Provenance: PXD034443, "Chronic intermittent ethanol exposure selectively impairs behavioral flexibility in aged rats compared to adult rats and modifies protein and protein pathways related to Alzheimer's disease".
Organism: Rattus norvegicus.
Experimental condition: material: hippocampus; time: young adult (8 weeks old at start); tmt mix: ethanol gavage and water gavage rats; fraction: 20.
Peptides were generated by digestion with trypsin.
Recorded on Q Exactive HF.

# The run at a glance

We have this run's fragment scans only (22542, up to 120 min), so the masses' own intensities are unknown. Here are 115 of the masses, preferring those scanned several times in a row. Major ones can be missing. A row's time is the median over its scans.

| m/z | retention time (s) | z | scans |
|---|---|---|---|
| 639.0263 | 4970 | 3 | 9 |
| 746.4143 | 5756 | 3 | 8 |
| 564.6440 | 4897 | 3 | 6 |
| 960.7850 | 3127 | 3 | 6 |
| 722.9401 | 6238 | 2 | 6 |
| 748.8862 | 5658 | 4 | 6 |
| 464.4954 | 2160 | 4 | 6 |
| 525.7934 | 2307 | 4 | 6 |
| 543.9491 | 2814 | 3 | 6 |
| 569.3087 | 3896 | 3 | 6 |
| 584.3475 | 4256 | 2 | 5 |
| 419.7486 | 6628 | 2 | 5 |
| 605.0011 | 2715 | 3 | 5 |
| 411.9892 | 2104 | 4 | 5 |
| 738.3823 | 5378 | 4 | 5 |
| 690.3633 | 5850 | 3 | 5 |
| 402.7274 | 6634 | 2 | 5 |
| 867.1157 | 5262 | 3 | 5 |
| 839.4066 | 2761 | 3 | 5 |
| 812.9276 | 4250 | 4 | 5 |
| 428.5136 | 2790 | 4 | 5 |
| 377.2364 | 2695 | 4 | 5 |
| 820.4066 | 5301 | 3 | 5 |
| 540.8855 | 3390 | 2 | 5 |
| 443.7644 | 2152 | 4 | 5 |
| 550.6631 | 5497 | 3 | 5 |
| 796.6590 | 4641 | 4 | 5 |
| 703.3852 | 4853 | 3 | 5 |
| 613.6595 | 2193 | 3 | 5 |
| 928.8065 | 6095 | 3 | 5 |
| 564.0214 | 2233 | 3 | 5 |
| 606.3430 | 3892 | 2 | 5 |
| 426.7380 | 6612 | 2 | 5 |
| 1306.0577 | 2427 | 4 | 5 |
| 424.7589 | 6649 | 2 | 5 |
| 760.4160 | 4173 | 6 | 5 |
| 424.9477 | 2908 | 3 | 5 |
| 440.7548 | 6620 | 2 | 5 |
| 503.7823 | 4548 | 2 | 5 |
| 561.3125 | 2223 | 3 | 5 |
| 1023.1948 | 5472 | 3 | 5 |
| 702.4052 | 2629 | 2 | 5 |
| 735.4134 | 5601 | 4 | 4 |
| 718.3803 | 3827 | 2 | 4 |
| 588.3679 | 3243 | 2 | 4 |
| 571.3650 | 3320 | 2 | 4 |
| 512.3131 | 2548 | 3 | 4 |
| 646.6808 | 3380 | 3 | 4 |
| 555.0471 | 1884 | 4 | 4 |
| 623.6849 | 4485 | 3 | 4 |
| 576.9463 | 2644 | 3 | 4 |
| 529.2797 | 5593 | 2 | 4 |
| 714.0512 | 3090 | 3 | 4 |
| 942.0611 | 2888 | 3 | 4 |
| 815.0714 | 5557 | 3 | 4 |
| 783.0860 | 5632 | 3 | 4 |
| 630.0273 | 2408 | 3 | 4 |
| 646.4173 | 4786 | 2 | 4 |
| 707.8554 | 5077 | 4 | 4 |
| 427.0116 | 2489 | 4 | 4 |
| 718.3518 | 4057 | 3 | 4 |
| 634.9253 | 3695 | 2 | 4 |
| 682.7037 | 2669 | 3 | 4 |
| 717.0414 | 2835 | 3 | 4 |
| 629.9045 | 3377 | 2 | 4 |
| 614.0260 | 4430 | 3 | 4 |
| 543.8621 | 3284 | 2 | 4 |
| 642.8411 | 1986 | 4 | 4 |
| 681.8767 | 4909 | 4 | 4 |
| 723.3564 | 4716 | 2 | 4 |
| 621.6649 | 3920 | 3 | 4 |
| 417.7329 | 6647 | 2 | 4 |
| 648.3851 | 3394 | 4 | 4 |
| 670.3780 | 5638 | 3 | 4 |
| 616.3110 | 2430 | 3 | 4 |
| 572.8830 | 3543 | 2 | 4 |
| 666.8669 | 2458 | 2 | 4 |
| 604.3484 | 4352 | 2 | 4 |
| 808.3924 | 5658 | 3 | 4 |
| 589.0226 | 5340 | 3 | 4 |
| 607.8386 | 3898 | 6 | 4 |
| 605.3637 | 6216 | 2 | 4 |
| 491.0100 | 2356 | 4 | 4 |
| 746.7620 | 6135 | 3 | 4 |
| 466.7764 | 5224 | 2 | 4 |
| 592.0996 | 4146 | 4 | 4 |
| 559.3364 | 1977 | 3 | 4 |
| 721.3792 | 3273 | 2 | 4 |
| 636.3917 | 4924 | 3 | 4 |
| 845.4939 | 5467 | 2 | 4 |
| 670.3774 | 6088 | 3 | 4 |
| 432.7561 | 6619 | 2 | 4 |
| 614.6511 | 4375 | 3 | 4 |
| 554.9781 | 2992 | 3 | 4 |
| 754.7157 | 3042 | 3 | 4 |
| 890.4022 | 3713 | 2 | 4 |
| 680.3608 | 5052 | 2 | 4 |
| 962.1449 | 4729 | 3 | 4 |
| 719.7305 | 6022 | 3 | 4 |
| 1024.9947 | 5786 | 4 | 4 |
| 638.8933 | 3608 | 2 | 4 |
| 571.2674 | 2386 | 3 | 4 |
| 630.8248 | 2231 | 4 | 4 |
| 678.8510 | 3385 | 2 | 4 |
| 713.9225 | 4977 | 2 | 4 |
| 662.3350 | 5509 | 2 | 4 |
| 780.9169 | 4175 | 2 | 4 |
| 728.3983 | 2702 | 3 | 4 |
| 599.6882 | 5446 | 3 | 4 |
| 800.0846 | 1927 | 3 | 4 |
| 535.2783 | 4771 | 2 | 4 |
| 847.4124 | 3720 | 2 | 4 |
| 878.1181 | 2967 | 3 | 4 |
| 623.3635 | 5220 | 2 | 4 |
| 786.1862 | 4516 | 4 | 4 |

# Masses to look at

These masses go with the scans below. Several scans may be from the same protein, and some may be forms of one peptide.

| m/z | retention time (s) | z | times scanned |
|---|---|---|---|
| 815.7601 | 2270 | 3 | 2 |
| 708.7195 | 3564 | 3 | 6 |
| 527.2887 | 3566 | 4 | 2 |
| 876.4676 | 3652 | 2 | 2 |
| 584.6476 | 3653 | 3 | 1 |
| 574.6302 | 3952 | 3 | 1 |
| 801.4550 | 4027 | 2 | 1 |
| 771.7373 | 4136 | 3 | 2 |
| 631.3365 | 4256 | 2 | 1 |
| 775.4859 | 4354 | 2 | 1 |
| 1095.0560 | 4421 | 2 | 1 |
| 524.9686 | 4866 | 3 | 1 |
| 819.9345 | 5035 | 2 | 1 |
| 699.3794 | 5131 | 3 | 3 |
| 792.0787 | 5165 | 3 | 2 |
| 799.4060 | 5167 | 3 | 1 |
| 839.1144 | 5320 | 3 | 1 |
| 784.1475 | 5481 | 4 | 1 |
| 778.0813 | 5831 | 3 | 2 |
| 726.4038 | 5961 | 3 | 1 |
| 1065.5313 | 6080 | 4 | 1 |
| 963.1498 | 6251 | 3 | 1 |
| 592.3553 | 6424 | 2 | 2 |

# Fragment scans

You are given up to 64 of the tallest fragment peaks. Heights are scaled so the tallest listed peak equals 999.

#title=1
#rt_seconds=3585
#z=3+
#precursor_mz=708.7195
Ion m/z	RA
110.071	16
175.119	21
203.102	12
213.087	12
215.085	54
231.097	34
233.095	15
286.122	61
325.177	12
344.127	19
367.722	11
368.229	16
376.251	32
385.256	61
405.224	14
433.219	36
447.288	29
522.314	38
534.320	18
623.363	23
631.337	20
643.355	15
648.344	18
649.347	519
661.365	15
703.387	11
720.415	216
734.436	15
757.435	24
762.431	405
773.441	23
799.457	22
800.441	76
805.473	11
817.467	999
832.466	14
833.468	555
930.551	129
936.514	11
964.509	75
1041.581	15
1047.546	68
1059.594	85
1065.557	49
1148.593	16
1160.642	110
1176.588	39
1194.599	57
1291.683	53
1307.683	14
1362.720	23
Best match: (tmtpro)-AASDIAMTELPPTHPIR (99%)
From: 14-3-3 protein epsilon (Ywhae, P62260)
Ion assignments: 175.119 is y1 | 385.256 is y3 | 522.314 is y4 | 623.363 is y5 | 720.415 is y6 | 817.467 is y7 | 930.551 is y8 | 1059.594 is y9 | 1160.642 is y10 | 1291.683 is y11 | 1362.720 is y12 | 376.251 is b1 | 447.288 is b2 | 534.320 is b3 | 649.347 is b4 | 762.431 is b5 | 833.468 is b6 | 964.509 is b7 | 1065.557 is b8 | 1194.599 is b9 | 1307.683 is b10 | 368.229 is y3-17 | 703.387 is y6-17 | 799.457 is y7-18 | 800.441 is y7-17 | 1041.581 is y9-18 | 631.337 is b4-18 | 1047.546 is b8-18 | 1176.588 is b9-18 | 734.436 is a5 | 805.473 is a6 | 936.514 is a7 | 203.102 is int TE-28 | 213.087 is int TE-18 | 215.085 is int MT-18 | 231.097 is int TE | 233.095 is int MT | 433.219 is int PPTH | 643.355 is int PPTHPI | 110.071 is imm H

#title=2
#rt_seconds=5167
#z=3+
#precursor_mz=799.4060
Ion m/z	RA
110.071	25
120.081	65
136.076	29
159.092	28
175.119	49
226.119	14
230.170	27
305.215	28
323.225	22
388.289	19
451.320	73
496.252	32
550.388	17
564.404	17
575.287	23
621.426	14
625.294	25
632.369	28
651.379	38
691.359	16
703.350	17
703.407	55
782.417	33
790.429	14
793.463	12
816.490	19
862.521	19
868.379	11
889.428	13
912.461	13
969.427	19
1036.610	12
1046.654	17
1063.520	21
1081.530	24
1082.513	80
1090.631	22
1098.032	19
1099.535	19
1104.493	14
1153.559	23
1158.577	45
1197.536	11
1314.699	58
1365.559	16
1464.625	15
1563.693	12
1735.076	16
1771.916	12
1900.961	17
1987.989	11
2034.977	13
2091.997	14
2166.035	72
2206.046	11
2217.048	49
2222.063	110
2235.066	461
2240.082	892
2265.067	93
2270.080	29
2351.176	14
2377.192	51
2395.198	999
Best match: no reliable match

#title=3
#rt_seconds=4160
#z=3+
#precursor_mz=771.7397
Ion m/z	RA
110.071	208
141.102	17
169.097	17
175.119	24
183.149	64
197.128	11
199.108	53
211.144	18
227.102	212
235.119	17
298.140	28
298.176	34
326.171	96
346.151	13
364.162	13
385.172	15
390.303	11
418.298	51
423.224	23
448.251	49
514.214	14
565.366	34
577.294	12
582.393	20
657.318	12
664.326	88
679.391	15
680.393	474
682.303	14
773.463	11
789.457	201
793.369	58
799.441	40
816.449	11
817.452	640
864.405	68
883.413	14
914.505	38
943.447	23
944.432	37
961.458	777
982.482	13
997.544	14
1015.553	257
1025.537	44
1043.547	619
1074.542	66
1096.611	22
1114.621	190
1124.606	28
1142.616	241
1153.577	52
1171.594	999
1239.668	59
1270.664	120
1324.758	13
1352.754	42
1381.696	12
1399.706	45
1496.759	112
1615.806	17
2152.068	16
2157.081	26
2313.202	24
Best match: (tmtpro)-LFDHPEVPIPAESESVSR (99%)
From: Fatty acid synthase (Fasn, P12785)
Ion assignments: 175.119 is y1 | 448.251 is y4 | 577.294 is y5 | 664.326 is y6 | 793.369 is y7 | 864.405 is y8 | 961.458 is y9 | 1074.542 is y10 | 1171.594 is y11 | 1270.664 is y12 | 1399.706 is y13 | 1496.759 is y14 | 418.298 is b1 | 565.366 is b2 | 680.393 is b3 | 817.452 is b4 | 914.505 is b5 | 1043.547 is b6 | 1142.616 is b7 | 1239.668 is b8 | 1352.754 is b9 | 943.447 is y9-18 | 944.432 is y9-17 | 1153.577 is y11-18 | 1381.696 is y13-18 | 1615.806 is y15-18 | 799.441 is b4-18 | 1025.537 is b6-18 | 1124.606 is b7-18 | 816.449 is b12-18^2 | 390.303 is a1 | 789.457 is a4 | 1015.553 is a6 | 1114.621 is a7 | 1324.758 is a9 | 2313.202 is prec | 141.102 is int PA-28 | 169.097 is int PA | 183.149 is int PI-28 | 197.128 is int VP | 199.108 is int PE-28 | 211.144 is int PI | 227.102 is int PE | 235.119 is int HP | 298.140 is int PAE | 326.171 is int PEV | 346.151 is int HPE-18 | 364.162 is int HPE | 385.172 is int PAES | 423.224 is int PEVP | 514.214 is int PAESE | 110.071 is imm H

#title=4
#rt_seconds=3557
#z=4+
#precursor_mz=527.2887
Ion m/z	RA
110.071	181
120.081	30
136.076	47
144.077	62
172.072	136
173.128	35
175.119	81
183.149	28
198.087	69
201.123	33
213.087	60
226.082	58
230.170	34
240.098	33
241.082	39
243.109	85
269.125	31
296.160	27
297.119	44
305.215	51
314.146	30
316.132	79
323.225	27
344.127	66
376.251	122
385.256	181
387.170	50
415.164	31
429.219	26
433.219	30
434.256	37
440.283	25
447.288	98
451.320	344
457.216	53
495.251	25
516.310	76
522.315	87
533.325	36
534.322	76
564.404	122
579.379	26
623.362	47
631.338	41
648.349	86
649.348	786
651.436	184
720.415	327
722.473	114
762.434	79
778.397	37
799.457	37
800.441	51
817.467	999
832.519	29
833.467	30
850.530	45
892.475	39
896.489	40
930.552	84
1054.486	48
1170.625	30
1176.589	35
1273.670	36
Against scan 1, the neutral mass is about 18.01 Da lighter. The peaks in common include that scan's b6, y1, y3, y4, y5, y6, y7 and y8. Moved by the same mass: that scan's b9 to 1176.589, y11 to 1273.670.
Best match: (tmtpro)-AASDIAMT(-h2o)ELPPTHPIR (60%); else (tmtpro)-AASDIAMTE(-h2o)LPPTHPIR (30%)
The doubt is over which residue is modified.
From: 14-3-3 protein epsilon (Ywhae, P62260)
Ion assignments for the leading candidate: 175.119 is y1 | 385.256 is y3 | 522.315 is y4 | 623.362 is y5 | 720.415 is y6 | 817.467 is y7 | 930.552 is y8 | 1273.670 is y11 | 376.251 is b1 | 447.288 is b2 | 534.322 is b3 | 649.348 is b4 | 762.434 is b5 | 833.467 is b6 | 1176.589 is b9 | 799.457 is y7-18 | 800.441 is y7-17 | 778.397 is y14-17^2 | 516.310 is b3-18 | 631.338 is b4-18 | 213.087 is int T(-h2o)E | 296.160 is int PPT | 344.127 is int MT(-h2o)E | 415.164 is int AMT(-h2o)E | 433.219 is int PPTH | 110.071 is imm H | 305.215 is cleaved tag

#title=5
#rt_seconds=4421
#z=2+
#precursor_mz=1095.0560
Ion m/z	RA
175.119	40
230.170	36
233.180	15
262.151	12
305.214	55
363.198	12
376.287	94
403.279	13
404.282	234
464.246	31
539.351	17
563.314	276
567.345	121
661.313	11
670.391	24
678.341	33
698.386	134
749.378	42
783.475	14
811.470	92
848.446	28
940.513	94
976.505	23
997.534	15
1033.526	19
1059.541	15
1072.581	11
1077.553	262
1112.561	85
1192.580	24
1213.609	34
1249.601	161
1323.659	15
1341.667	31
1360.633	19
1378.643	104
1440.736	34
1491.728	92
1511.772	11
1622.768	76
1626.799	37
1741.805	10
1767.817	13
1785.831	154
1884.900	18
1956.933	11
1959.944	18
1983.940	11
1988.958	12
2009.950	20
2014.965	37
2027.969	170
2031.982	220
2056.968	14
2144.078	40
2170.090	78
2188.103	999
Best match: (tmtpro)-VYMLEGDTQVADVTTSR (99%)
From: Fatty acid synthase (Fasn, P12785)
Ion assignments: 175.119 is y1 | 262.151 is y2 | 363.198 is y3 | 464.246 is y4 | 563.314 is y5 | 678.341 is y6 | 749.378 is y7 | 848.446 is y8 | 976.505 is y9 | 1077.553 is y10 | 1192.580 is y11 | 1249.601 is y12 | 1378.643 is y13 | 1491.728 is y14 | 1622.768 is y15 | 1785.831 is y16 | 404.282 is b1 | 567.345 is b2 | 698.386 is b3 | 811.470 is b4 | 940.513 is b5 | 997.534 is b6 | 1112.561 is b7 | 1213.609 is b8 | 1341.667 is b9 | 1440.736 is b10 | 1511.772 is b11 | 1626.799 is b12 | 661.313 is y6-17 | 1059.541 is y10-18 | 1360.633 is y13-18 | 1767.817 is y16-18 | 1323.659 is b9-18 | 376.287 is a1 | 539.351 is a2 | 670.391 is a3 | 783.475 is a4 | 305.214 is cleaved tag

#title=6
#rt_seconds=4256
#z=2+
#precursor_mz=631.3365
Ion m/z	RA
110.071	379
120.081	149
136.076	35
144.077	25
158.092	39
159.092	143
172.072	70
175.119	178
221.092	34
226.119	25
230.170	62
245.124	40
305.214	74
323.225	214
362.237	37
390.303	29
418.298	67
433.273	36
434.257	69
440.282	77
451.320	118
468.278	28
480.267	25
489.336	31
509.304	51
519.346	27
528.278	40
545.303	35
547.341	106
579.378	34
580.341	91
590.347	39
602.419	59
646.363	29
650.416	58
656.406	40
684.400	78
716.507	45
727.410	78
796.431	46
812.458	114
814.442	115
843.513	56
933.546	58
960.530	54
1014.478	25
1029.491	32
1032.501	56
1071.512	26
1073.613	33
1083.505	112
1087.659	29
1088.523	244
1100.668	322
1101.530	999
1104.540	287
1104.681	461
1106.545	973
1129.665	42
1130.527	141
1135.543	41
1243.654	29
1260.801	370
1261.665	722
Best match: (tmtpro)-GAFFSWSR (90%)
From: Regulator of G-protein signaling 12 (Rgs12, O08774)
Ion assignments: 175.119 is y1 | 362.237 is b1 | 433.273 is b2 | 580.341 is b3 | 727.410 is b4 | 814.442 is b5 | 158.092 is y1-17 | 245.124 is y2-17 | 796.431 is b5-18 | 1261.665 is prec | 120.081 is imm F | 159.092 is imm W | 305.214 is cleaved tag

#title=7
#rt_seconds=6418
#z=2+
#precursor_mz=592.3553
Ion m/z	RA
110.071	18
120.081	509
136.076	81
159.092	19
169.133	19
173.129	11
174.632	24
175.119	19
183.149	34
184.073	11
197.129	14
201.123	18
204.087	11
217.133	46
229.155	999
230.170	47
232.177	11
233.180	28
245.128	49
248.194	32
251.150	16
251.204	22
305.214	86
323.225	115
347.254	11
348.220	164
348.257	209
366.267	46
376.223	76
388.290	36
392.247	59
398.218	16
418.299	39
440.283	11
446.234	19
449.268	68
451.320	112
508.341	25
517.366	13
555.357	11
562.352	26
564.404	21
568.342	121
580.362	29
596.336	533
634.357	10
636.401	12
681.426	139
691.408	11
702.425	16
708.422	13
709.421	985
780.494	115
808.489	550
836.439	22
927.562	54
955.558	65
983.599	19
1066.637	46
Best match: (tmtpro)-SGFLVFPL (98%)
From: Cerebellin-1 (Cbln1, P63182) (or a close relative)
Ion assignments: 229.155 is y2 | 376.223 is y3 | 392.247 is b1 | 449.268 is b2 | 596.336 is b3 | 709.421 is b4 | 808.489 is b5 | 955.558 is b6 | 691.408 is b4-18 | 568.342 is a3 | 681.426 is a4 | 780.494 is a5 | 927.562 is a6 | 217.133 is int FP-28 | 245.128 is int FP | 120.081 is imm F | 305.214 is cleaved tag

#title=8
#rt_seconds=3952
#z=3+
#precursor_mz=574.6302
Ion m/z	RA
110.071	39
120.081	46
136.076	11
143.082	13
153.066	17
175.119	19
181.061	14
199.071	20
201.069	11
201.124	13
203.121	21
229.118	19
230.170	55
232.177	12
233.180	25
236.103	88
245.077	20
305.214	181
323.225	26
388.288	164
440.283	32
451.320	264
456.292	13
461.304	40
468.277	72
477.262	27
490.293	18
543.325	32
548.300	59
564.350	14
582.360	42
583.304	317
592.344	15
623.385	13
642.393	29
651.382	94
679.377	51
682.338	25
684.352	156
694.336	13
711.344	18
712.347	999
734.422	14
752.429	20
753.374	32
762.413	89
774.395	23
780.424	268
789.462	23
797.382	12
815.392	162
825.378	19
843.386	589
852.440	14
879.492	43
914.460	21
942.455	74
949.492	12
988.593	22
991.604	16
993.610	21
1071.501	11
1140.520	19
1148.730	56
Best match: (tmtpro)-YDEMVES(-h2o)MK(tmtpro) (90%)
From: 14-3-3 protein epsilon (Ywhae, P62260)
Ion assignments: 451.320 is y1 | 582.360 is y2 | 651.382 is y3 | 780.424 is y4 | 879.492 is y5 | 468.277 is b1 | 583.304 is b2 | 712.347 is b3 | 843.386 is b4 | 942.455 is b5 | 1071.501 is b6 | 1140.520 is b7 | 564.350 is y2-18 | 762.413 is y4-18 | 694.336 is b3-18 | 825.378 is b4-18 | 440.283 is a1 | 684.352 is a3 | 815.392 is a4 | 914.460 is a5 | 181.061 is int ES(-h2o)-18 | 199.071 is int ES(-h2o) | 201.069 is int S(-h2o)M | 201.124 is int VE-28 | 229.118 is int VE | 245.077 is int DE | 136.076 is imm Y | 305.214 is cleaved tag

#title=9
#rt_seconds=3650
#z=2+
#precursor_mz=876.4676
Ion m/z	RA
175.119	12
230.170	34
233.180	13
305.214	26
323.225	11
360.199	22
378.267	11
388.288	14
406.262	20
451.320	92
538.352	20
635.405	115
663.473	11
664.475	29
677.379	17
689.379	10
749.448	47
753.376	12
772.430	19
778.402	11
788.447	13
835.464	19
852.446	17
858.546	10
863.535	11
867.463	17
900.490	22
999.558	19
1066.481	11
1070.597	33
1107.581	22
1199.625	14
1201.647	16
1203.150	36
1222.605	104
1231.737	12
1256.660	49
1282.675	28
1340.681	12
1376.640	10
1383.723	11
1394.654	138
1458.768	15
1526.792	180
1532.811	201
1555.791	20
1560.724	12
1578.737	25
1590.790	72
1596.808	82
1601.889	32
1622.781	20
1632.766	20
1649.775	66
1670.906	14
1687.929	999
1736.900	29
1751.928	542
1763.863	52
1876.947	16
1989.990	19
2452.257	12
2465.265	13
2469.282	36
Best match: (tmtpro)-TM(ox)EAVQGLLEQGR (90%)
From: Fatty acid synthase (Fasn, P12785)
Ion assignments: 175.119 is y1 | 360.199 is y3 | 772.430 is y7 | 900.490 is y8 | 999.558 is y9 | 1070.597 is y10 | 406.262 is b1 | 753.376 is b4 | 852.446 is b5 | 1282.675 is y12-64 | 689.379 is b4-64 | 788.447 is b5-64 | 378.267 is a1 | 867.463 is prec-18^2 | 1751.928 is prec | 305.214 is cleaved tag

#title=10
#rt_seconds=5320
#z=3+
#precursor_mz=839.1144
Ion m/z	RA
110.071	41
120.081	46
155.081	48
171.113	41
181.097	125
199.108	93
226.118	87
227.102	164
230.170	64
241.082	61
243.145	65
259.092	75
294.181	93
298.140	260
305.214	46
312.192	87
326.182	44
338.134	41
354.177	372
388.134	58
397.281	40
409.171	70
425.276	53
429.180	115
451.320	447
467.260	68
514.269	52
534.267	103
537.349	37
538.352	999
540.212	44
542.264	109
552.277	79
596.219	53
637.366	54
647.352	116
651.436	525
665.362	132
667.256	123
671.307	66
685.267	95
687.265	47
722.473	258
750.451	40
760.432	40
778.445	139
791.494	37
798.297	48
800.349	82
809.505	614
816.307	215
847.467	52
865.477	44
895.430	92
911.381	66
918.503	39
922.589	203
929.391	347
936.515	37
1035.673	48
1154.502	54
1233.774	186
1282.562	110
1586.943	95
Best match: EEEPEAMLPGAQPTLISAISK(tmtpro) (99%)
From: Fatty acid synthase (Fasn, P12785)
Ion assignments: 451.320 is y1 | 538.352 is y2 | 651.436 is y3 | 722.473 is y4 | 809.505 is y5 | 922.589 is y6 | 1035.673 is y7 | 1233.774 is y9 | 1586.943 is y13 | 259.092 is b2 | 388.134 is b3 | 685.267 is b6 | 816.307 is b7 | 929.391 is b8 | 1154.502 is b11 | 1282.562 is b12 | 791.494 is y5-18 | 241.082 is b2-18 | 596.219 is b5-18 | 667.256 is b6-18 | 798.297 is b7-18 | 911.381 is b8-18 | 155.081 is int PG | 171.113 is int PT-28 | 181.097 is int PT-18 | 199.108 is int PT | 226.118 is int QP | 227.102 is int EP | 294.181 is int PTL-18 | 298.140 is int PEA | 312.192 is int PTL | 354.177 is int PGAQ | 425.276 is int PTLI | 429.180 is int PEAM | 542.264 is int PEAML | 552.277 is int PGAQPT | 305.214 is cleaved tag

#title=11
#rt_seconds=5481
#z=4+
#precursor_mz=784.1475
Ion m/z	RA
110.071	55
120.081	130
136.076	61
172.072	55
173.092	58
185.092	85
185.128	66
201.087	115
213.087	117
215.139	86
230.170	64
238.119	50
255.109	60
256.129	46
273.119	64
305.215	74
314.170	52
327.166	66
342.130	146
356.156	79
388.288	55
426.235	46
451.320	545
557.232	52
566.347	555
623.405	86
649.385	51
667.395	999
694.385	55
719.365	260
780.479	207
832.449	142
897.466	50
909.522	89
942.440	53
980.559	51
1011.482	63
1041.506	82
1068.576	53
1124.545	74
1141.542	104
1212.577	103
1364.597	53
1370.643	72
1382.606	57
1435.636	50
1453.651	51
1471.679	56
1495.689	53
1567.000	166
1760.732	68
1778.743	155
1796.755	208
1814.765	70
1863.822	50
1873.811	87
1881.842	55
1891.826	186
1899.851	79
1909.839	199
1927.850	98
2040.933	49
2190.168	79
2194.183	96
Best match: NGTTTAC(cam)YFGTIHTDSSLILAEITDK(tmtpro) (90%)
From: Guanine deaminase (Gda, Q9WTT6)
Ion assignments: 451.320 is y1 | 566.347 is y2 | 667.395 is y3 | 780.479 is y4 | 909.522 is y5 | 980.559 is y6 | 172.072 is b2 | 273.119 is b3 | 1814.765 is b17 | 1927.850 is b18 | 2040.933 is b19 | 649.385 is y3-18 | 255.109 is b3-18 | 356.156 is b4-18 | 1796.755 is b17-18 | 1909.839 is b18-18 | 1899.851 is a18 | 173.092 is int TA | 185.128 is int LA | 201.087 is int AE | 215.139 is int TI | 314.170 is int LAE | 110.071 is imm H | 120.081 is imm F | 136.076 is imm Y | 305.215 is cleaved tag

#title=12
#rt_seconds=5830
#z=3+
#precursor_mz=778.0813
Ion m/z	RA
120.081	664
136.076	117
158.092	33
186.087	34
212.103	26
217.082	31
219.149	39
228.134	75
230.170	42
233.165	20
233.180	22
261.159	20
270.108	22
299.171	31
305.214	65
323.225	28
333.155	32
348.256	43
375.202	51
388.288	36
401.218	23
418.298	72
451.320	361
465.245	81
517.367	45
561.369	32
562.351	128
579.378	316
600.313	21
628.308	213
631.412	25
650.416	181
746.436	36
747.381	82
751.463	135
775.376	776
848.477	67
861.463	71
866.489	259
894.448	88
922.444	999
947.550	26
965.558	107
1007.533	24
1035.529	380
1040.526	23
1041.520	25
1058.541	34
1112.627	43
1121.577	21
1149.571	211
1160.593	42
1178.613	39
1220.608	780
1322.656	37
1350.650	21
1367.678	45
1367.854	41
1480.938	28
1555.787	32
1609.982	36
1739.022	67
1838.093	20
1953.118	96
Best match: (tmtpro)-C(cam)YFFLNAFVDTAQK(tmtpro) (99%)
From: Bleomycin hydrolase (Blmh, P70645)
Ion assignments: 451.320 is y1 | 579.378 is y2 | 650.416 is y3 | 751.463 is y4 | 866.489 is y5 | 965.558 is y6 | 1112.627 is y7 | 465.245 is b1 | 628.308 is b2 | 775.376 is b3 | 922.444 is b4 | 1035.529 is b5 | 1149.571 is b6 | 1220.608 is b7 | 1367.678 is b8 | 561.369 is y2-18 | 562.351 is y2-17 | 848.477 is y5-18 | 947.550 is y6-18 | 1350.650 is b8-17 | 600.313 is a2 | 747.381 is a3 | 894.448 is a4 | 1007.533 is a5 | 1121.577 is a6 | 158.092 is int NA-28 | 186.087 is int NA | 217.082 is int DT | 228.134 is int LN | 233.165 is int FL-28 | 261.159 is int FL | 299.171 is int LNA | 333.155 is int NAF | 375.202 is int FLN | 120.081 is imm F | 136.076 is imm Y | 305.214 is cleaved tag

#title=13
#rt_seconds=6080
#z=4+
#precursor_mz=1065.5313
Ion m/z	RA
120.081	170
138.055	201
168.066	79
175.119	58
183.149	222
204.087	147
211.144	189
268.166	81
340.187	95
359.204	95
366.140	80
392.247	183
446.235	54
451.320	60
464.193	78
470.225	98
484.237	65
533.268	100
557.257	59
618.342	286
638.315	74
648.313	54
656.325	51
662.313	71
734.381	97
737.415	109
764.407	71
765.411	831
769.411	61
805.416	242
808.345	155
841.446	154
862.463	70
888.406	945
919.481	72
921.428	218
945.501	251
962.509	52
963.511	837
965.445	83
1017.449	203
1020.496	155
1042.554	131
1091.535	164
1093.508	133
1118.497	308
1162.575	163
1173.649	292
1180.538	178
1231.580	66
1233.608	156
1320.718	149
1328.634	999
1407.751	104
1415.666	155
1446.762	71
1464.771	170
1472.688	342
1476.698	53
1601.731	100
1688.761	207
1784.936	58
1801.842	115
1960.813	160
Best match: no peptide assigned

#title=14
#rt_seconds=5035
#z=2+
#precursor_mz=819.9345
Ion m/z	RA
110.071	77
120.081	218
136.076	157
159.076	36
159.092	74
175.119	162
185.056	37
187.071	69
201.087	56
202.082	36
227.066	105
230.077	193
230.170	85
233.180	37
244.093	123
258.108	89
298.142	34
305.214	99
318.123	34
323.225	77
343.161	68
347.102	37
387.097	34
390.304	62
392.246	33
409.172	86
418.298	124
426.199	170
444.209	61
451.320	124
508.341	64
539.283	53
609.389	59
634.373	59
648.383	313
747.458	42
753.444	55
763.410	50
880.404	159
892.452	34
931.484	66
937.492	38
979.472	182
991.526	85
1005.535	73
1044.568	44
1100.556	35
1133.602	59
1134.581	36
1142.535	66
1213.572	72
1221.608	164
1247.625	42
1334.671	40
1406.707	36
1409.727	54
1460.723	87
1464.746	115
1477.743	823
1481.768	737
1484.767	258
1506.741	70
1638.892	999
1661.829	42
Best match: (tmtpro)-SFYGTALFLC(cam)R (90%)
From: Fatty acid synthase (Fasn, P12785)
Ion assignments: 175.119 is y1 | 937.492 is y8 | 1100.556 is y9 | 1247.625 is y10 | 392.246 is b1 | 931.484 is b6 | 1044.568 is b7 | 1464.746 is b10 | 318.123 is y2-17 | 120.081 is imm F | 136.076 is imm Y | 305.214 is cleaved tag
Probable second peptide in the scan: (tmtpro)-ISEIEDAAFLAR, charge 2, m/z 819.96; its peaks: 634.373 is b3 | 648.383 is y6 | 747.458 is b4 | 763.410 is y7 | 892.452 is y8 | 991.526 is b6 | 1005.535 is y9 | 1133.602 is b8 | 1134.581 is y10 | 1221.608 is y11

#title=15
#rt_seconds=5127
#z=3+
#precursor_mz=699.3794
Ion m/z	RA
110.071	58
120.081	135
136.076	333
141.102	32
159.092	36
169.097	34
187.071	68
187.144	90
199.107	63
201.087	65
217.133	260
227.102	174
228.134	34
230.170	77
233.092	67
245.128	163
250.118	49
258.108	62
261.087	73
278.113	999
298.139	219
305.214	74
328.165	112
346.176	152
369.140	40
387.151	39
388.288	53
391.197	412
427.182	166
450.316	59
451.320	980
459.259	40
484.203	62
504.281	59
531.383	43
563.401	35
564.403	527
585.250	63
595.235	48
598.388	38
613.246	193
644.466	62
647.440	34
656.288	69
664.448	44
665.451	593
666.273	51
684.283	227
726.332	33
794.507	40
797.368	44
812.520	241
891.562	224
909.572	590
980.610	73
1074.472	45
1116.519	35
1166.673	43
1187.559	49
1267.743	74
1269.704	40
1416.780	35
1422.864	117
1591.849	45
Best match: YNILPEAEGEAPFTLK(tmtpro) (99%)
From: Alpha-1-macroglobulin (A1m, Q63041)
Ion assignments: 451.320 is y1 | 564.403 is y2 | 665.451 is y3 | 812.520 is y4 | 909.572 is y5 | 980.610 is y6 | 1166.673 is y8 | 278.113 is b2 | 391.197 is b3 | 504.281 is b4 | 1116.519 is b10 | 1187.559 is b11 | 647.440 is y3-18 | 794.507 is y4-18 | 891.562 is y5-18 | 261.087 is b2-17 | 250.118 is a2 | 141.102 is int AP-28 | 169.097 is int AP | 187.071 is int EG | 199.107 is int PE-28 | 201.087 is int EA | 217.133 is int PF-28 | 227.102 is int PE | 228.134 is int NI | 245.128 is int PF | 258.108 is int AEG | 298.139 is int PEA | 328.165 is int PFT-18 | 346.176 is int PFT | 387.151 is int EAEG | 427.182 is int PEAE | 459.259 is int PFTL | 484.203 is int PEAEG | 613.246 is int PEAEGE | 120.081 is imm F | 136.076 is imm Y | 305.214 is cleaved tag

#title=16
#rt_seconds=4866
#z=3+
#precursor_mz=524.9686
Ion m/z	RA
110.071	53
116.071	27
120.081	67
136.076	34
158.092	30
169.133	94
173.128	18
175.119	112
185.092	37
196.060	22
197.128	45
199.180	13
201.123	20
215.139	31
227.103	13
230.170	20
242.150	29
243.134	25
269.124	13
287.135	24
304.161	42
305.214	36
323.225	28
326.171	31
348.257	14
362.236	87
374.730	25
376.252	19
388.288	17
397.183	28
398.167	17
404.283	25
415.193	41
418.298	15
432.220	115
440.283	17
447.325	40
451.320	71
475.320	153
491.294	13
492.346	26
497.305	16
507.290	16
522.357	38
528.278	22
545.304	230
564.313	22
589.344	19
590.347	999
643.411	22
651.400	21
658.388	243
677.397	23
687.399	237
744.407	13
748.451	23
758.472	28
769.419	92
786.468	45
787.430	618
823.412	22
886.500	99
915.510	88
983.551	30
Best match: (tmtpro)-GLDPVEILQER (99%)
From: SWI/SNF-related matrix-associated actin-dependent regulator of chromatin subfamily A member 4 (Smarca4, Q8K1P7)
Ion assignments: 175.119 is y1 | 304.161 is y2 | 432.220 is y3 | 545.304 is y4 | 658.388 is y5 | 787.430 is y6 | 886.500 is y7 | 983.551 is y8 | 362.236 is b1 | 475.320 is b2 | 590.347 is b3 | 687.399 is b4 | 786.468 is b5 | 915.510 is b6 | 158.092 is y1-17 | 287.135 is y2-17 | 415.193 is y3-17 | 528.278 is y4-17 | 769.419 is y6-18 | 447.325 is a2 | 758.472 is a5 | 169.133 is int PV-28 | 197.128 is int PV | 215.139 is int EI-28 | 242.150 is int LQ | 243.134 is int EI | 326.171 is int LDP | 305.214 is cleaved tag

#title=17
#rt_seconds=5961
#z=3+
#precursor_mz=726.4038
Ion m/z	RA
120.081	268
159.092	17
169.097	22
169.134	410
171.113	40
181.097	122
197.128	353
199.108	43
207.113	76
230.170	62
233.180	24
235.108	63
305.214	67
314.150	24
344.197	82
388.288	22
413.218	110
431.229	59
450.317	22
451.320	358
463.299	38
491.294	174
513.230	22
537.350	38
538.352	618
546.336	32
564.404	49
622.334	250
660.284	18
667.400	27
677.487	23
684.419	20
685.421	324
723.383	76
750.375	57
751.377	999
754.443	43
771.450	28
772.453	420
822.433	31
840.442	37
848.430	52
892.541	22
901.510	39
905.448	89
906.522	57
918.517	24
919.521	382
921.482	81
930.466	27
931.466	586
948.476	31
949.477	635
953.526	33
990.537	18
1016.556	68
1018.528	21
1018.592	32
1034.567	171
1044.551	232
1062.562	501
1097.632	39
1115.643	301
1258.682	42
Best match: (tmtpro)-WMEPTIPVFSFSK(tmtpro) (99%)
From: Protein O-glucosyltransferase 1 (Poglut1, G3V9D0)
Ion assignments: 451.320 is y1 | 538.352 is y2 | 685.421 is y3 | 772.453 is y4 | 919.521 is y5 | 1018.592 is y6 | 1115.643 is y7 | 491.294 is b1 | 622.334 is b2 | 751.377 is b3 | 848.430 is b4 | 949.477 is b5 | 1062.562 is b6 | 1258.682 is b8 | 754.443 is y4-18 | 901.510 is y5-18 | 1097.632 is y7-18 | 931.466 is b5-18 | 1044.551 is b6-18 | 463.299 is a1 | 723.383 is a3 | 921.482 is a5 | 1034.567 is a6 | 169.134 is int PV-28 | 171.113 is int PT-28 | 181.097 is int PT-18 | 197.128 is int PV | 199.108 is int PT | 207.113 is int FS-28 | 235.108 is int FS | 344.197 is int PVF | 431.229 is int PVFS | 120.081 is imm F | 159.092 is imm W | 305.214 is cleaved tag

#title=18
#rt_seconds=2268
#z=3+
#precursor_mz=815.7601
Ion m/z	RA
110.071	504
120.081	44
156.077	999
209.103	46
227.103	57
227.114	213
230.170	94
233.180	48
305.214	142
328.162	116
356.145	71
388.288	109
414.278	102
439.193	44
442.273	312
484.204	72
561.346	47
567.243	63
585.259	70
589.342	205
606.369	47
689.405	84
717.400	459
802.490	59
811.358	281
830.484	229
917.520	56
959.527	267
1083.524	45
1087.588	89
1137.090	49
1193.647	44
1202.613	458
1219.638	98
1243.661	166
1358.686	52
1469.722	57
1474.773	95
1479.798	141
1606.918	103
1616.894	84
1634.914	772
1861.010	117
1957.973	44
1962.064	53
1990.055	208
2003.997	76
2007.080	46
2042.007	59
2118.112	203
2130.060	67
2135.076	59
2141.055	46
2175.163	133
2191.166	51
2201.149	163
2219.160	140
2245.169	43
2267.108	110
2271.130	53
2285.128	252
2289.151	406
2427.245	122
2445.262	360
Best match: (tmtpro)-HFQLEQDK(tmtpro)PEEQTAH (99%)
From: Fatty acid synthase (Fasn, P12785)
Ion assignments: 156.077 is y1 | 227.114 is y2 | 328.162 is y3 | 585.259 is y5 | 811.358 is y7 | 1243.661 is y8 | 1358.686 is y9 | 2003.997 is y14 | 442.273 is b1 | 589.342 is b2 | 717.400 is b3 | 830.484 is b4 | 959.527 is b5 | 1087.588 is b6 | 1202.613 is b7 | 1634.914 is b8 | 1861.010 is b10 | 1990.055 is b11 | 2118.112 is b12 | 2219.160 is b13 | 209.103 is y2-18 | 439.193 is y4-17 | 1469.722 is y10-17 | 1616.894 is b8-18 | 2201.149 is b13-18 | 1137.090 is b14-17^2 | 414.278 is a1 | 561.346 is a2 | 689.405 is a3 | 802.490 is a4 | 1606.918 is a8 | 1962.064 is a11 | 2191.166 is a13 | 2445.262 is prec | 227.103 is int PE | 356.145 is int PEE | 484.204 is int PEEQ | 110.071 is imm H | 120.081 is imm F | 305.214 is cleaved tag

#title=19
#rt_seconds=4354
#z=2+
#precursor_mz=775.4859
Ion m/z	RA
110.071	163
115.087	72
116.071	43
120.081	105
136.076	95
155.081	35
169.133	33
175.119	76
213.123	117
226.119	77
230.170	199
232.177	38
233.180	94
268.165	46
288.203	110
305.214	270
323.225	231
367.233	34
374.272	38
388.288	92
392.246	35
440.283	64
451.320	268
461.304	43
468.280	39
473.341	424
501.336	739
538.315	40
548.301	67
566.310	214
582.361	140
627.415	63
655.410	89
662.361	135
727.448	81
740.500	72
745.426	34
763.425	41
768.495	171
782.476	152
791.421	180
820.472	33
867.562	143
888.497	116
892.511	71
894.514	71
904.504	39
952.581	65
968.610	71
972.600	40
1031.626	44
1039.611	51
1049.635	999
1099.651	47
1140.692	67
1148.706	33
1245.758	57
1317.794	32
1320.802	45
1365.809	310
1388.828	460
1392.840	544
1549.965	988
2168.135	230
Best match: (tmtpro)-PVPGLVTMK(tmtpro) (99%)
From: Alpha-1-macroglobulin (A1m, Q63041)
Ion assignments: 451.320 is y1 | 582.361 is y2 | 782.476 is y4 | 952.581 is y6 | 1049.635 is y7 | 1148.706 is y8 | 501.336 is b2 | 655.410 is b4 | 768.495 is b5 | 867.562 is b6 | 968.610 is b7 | 1099.651 is b8 | 468.280 is y6-17^2 | 1031.626 is y7-18 | 374.272 is a1 | 473.341 is a2 | 627.415 is a4 | 740.500 is a5 | 1549.965 is prec | 268.165 is int PGL | 367.233 is int VPGL | 305.214 is cleaved tag

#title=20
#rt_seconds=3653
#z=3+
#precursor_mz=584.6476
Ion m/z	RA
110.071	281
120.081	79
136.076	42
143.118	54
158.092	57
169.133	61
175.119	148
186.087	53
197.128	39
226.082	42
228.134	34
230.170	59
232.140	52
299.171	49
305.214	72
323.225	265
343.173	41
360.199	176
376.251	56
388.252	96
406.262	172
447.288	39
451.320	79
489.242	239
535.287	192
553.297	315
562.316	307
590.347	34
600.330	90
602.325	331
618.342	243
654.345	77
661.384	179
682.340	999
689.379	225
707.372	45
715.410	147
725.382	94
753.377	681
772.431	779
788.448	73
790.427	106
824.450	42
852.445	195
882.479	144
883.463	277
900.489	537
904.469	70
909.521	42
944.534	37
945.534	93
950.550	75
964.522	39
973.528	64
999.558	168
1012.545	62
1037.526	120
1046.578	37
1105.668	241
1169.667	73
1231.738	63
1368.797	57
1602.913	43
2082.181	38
Same neutral mass as scan 9, at another charge and at about the same time. The peaks in common include that scan's b1, b4, b5, y1, y3, y7, y8 and y9.
Best match: (tmtpro)-TM(ox)EAVQGLLEQGR (99%)
From: Fatty acid synthase (Fasn, P12785)
Ion assignments: 175.119 is y1 | 232.140 is y2 | 360.199 is y3 | 489.242 is y4 | 602.325 is y5 | 715.410 is y6 | 772.431 is y7 | 900.489 is y8 | 999.558 is y9 | 406.262 is b1 | 553.297 is b2 | 682.340 is b3 | 753.377 is b4 | 852.445 is b5 | 1037.526 is b7 | 158.092 is y1-17 | 343.173 is y3-17 | 882.479 is y8-18 | 883.463 is y8-17 | 535.287 is b2-18 | 618.342 is b3-64 | 689.379 is b4-64 | 788.448 is b5-64 | 973.528 is b7-64 | 654.345 is a3 | 725.382 is a4 | 824.450 is a5 | 186.087 is int QG | 228.134 is int VQ | 299.171 is int AVQ | 305.214 is cleaved tag

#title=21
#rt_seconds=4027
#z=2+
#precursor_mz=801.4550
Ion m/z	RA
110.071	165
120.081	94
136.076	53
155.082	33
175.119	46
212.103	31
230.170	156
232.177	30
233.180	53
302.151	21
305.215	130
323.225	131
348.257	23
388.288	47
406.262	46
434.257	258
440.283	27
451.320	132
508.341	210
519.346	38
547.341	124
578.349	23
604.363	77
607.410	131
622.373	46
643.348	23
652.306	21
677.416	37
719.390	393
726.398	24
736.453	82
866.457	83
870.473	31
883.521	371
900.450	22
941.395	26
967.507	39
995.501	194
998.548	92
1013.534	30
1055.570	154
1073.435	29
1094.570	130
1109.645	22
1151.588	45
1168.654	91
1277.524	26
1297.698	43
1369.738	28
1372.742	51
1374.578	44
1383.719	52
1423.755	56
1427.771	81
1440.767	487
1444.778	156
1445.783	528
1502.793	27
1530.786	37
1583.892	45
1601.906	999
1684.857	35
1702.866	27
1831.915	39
Best match: (tmtpro)-EIGN(deam)FEVGK(tmtpro) (99%)
From: Guanine deaminase (Gda, Q9WTT6)
Ion assignments: 451.320 is y1 | 508.341 is y2 | 607.410 is y3 | 736.453 is y4 | 883.521 is y5 | 998.548 is y6 | 1055.570 is y7 | 1168.654 is y8 | 434.257 is b1 | 547.341 is b2 | 604.363 is b3 | 719.390 is b4 | 866.457 is b5 | 995.501 is b6 | 1094.570 is b7 | 1151.588 is b8 | 406.262 is a1 | 519.346 is a2 | 967.507 is a6 | 1601.906 is prec | 120.081 is imm F | 305.215 is cleaved tag

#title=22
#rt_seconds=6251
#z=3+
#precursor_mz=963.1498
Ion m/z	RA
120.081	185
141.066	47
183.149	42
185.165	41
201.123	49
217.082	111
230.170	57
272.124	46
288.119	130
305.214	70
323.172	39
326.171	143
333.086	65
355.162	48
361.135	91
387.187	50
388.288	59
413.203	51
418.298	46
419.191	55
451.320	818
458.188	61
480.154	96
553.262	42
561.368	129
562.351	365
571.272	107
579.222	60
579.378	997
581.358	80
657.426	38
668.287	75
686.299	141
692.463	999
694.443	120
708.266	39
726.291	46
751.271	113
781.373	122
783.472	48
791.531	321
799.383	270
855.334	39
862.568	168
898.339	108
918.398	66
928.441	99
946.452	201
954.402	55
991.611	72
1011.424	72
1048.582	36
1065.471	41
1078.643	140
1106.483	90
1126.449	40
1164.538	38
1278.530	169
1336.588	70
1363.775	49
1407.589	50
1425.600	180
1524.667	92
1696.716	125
Best match: ASDSPIDLFC(cam)GDFVGDISEAVIQK(tmtpro) (99%)
From: Guanine deaminase (Gda, Q9WTT6)
Ion assignments: 451.320 is y1 | 579.378 is y2 | 692.463 is y3 | 791.531 is y4 | 862.568 is y5 | 991.611 is y6 | 1078.643 is y7 | 1363.775 is y10 | 361.135 is b4 | 458.188 is b5 | 571.272 is b6 | 686.299 is b7 | 799.383 is b8 | 946.452 is b9 | 1106.483 is b10 | 1278.530 is b12 | 1425.600 is b13 | 1524.667 is b14 | 1696.716 is b16 | 561.368 is y2-18 | 562.351 is y2-17 | 141.066 is b2-18 | 553.262 is b6-18 | 668.287 is b7-18 | 781.373 is b8-18 | 928.441 is b9-18 | 1407.589 is b13-18 | 201.123 is int IS | 217.082 is int SE | 272.124 is int VGD | 288.119 is int SEA | 326.171 is int PID | 333.086 is int C(cam)GD | 387.187 is int SEAV | 413.203 is int DSPI | 419.191 is int GDFV | 480.154 is int FC(cam)GD | 120.081 is imm F | 305.214 is cleaved tag

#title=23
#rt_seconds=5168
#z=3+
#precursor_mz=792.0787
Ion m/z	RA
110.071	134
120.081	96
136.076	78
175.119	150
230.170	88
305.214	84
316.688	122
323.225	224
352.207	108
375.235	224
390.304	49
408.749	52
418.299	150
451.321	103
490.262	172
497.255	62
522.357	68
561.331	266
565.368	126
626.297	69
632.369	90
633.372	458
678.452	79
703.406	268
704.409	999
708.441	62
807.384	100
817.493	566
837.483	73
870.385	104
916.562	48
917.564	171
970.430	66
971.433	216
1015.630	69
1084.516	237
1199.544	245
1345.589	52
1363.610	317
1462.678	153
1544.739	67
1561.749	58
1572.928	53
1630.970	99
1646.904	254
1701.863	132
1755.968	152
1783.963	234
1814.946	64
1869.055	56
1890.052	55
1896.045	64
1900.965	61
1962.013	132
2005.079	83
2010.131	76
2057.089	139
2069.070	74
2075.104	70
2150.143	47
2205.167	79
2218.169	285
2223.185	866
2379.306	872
Best match: (tmtpro)-GAQAAIVVYDITNEESFSR (60%)
From: Ras-related protein Rab-5A (Rab5a, M0RC99), if the peptide is right
Ion assignments: 175.119 is y1 | 561.331 is b3 | 632.369 is b4 | 703.406 is b5 | 120.081 is imm F | 136.076 is imm Y | 305.214 is cleaved tag

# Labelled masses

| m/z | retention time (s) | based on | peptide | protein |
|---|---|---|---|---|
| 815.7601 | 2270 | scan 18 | (tmtpro)-HFQLEQDK(tmtpro)PEEQTAH | Fasn |
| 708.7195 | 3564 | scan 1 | (tmtpro)-AASDIAMTELPPTHPIR | Ywhae |
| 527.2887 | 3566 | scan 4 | (tmtpro)-AASDIAMT(-h2o)ELPPTHPIR (site uncertain) | Ywhae |
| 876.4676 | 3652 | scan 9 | (tmtpro)-TM(ox)EAVQGLLEQGR | Fasn |
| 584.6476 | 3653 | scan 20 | (tmtpro)-TM(ox)EAVQGLLEQGR | Fasn |
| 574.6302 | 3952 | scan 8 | (tmtpro)-YDEMVES(-h2o)MK(tmtpro) | Ywhae |
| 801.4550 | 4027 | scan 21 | (tmtpro)-EIGN(deam)FEVGK(tmtpro) | Gda |
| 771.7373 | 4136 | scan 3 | (tmtpro)-LFDHPEVPIPAESESVSR | Fasn |
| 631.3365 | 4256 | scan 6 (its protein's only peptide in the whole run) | (tmtpro)-GAFFSWSR | Rgs12 (rests on one peptide) |
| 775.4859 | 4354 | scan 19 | (tmtpro)-PVPGLVTMK(tmtpro) | A1m |
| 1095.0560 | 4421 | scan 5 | (tmtpro)-VYMLEGDTQVADVTTSR | Fasn |
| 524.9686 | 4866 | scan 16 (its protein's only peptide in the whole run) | (tmtpro)-GLDPVEILQER | Smarca4 (rests on one peptide) |
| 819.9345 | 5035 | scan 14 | (tmtpro)-SFYGTALFLC(cam)R | Fasn |
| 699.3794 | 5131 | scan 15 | YNILPEAEGEAPFTLK(tmtpro) | A1m |
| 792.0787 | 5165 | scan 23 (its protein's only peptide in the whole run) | (tmtpro)-GAQAAIVVYDITNEESFSR (uncertain) | Rab5a, if the peptide is right (rests on one peptide) |
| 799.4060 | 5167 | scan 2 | unassigned | - |
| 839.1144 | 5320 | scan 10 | EEEPEAMLPGAQPTLISAISK(tmtpro) | Fasn |
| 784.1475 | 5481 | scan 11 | NGTTTAC(cam)YFGTIHTDSSLILAEITDK(tmtpro) | Gda |
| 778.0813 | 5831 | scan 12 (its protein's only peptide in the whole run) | (tmtpro)-C(cam)YFFLNAFVDTAQK(tmtpro) | Blmh (rests on one peptide) |
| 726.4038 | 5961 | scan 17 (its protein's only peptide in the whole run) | (tmtpro)-WMEPTIPVFSFSK(tmtpro) | Poglut1 (rests on one peptide) |
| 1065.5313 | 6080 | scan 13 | unassigned | - |
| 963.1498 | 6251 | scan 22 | ASDSPIDLFC(cam)GDFVGDISEAVIQK(tmtpro) | Gda |
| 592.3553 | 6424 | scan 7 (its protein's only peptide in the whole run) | (tmtpro)-SGFLVFPL | Cbln1 (or a close relative) (rests on one peptide) |

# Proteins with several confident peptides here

- Scans 1, 4 and 8: 2 peptides of 14-3-3 protein epsilon (Ywhae, P62260). These scans cover residues 20-28 and 154-170 of its 255 residues.
- Scans 3, 5, 9, 10, 14, 18 and 20: 6 peptides of Fatty acid synthase (Fasn, P12785). These scans cover residues 430-442, 968-985, 1067-1083, 1388-1398, 1509-1523 and 1852-1872 of its 2505 residues.
- Scans 11, 21 and 22: 3 peptides of Guanine deaminase (Gda, Q9WTT6). These scans cover residues 134-159, 385-393 and 404-427 of its 454 residues.
- Scans 15 and 19: 2 peptides of Alpha-1-macroglobulin (A1m, Q63041). These scans cover residues 257-265 and 1353-1368 of its 1500 residues.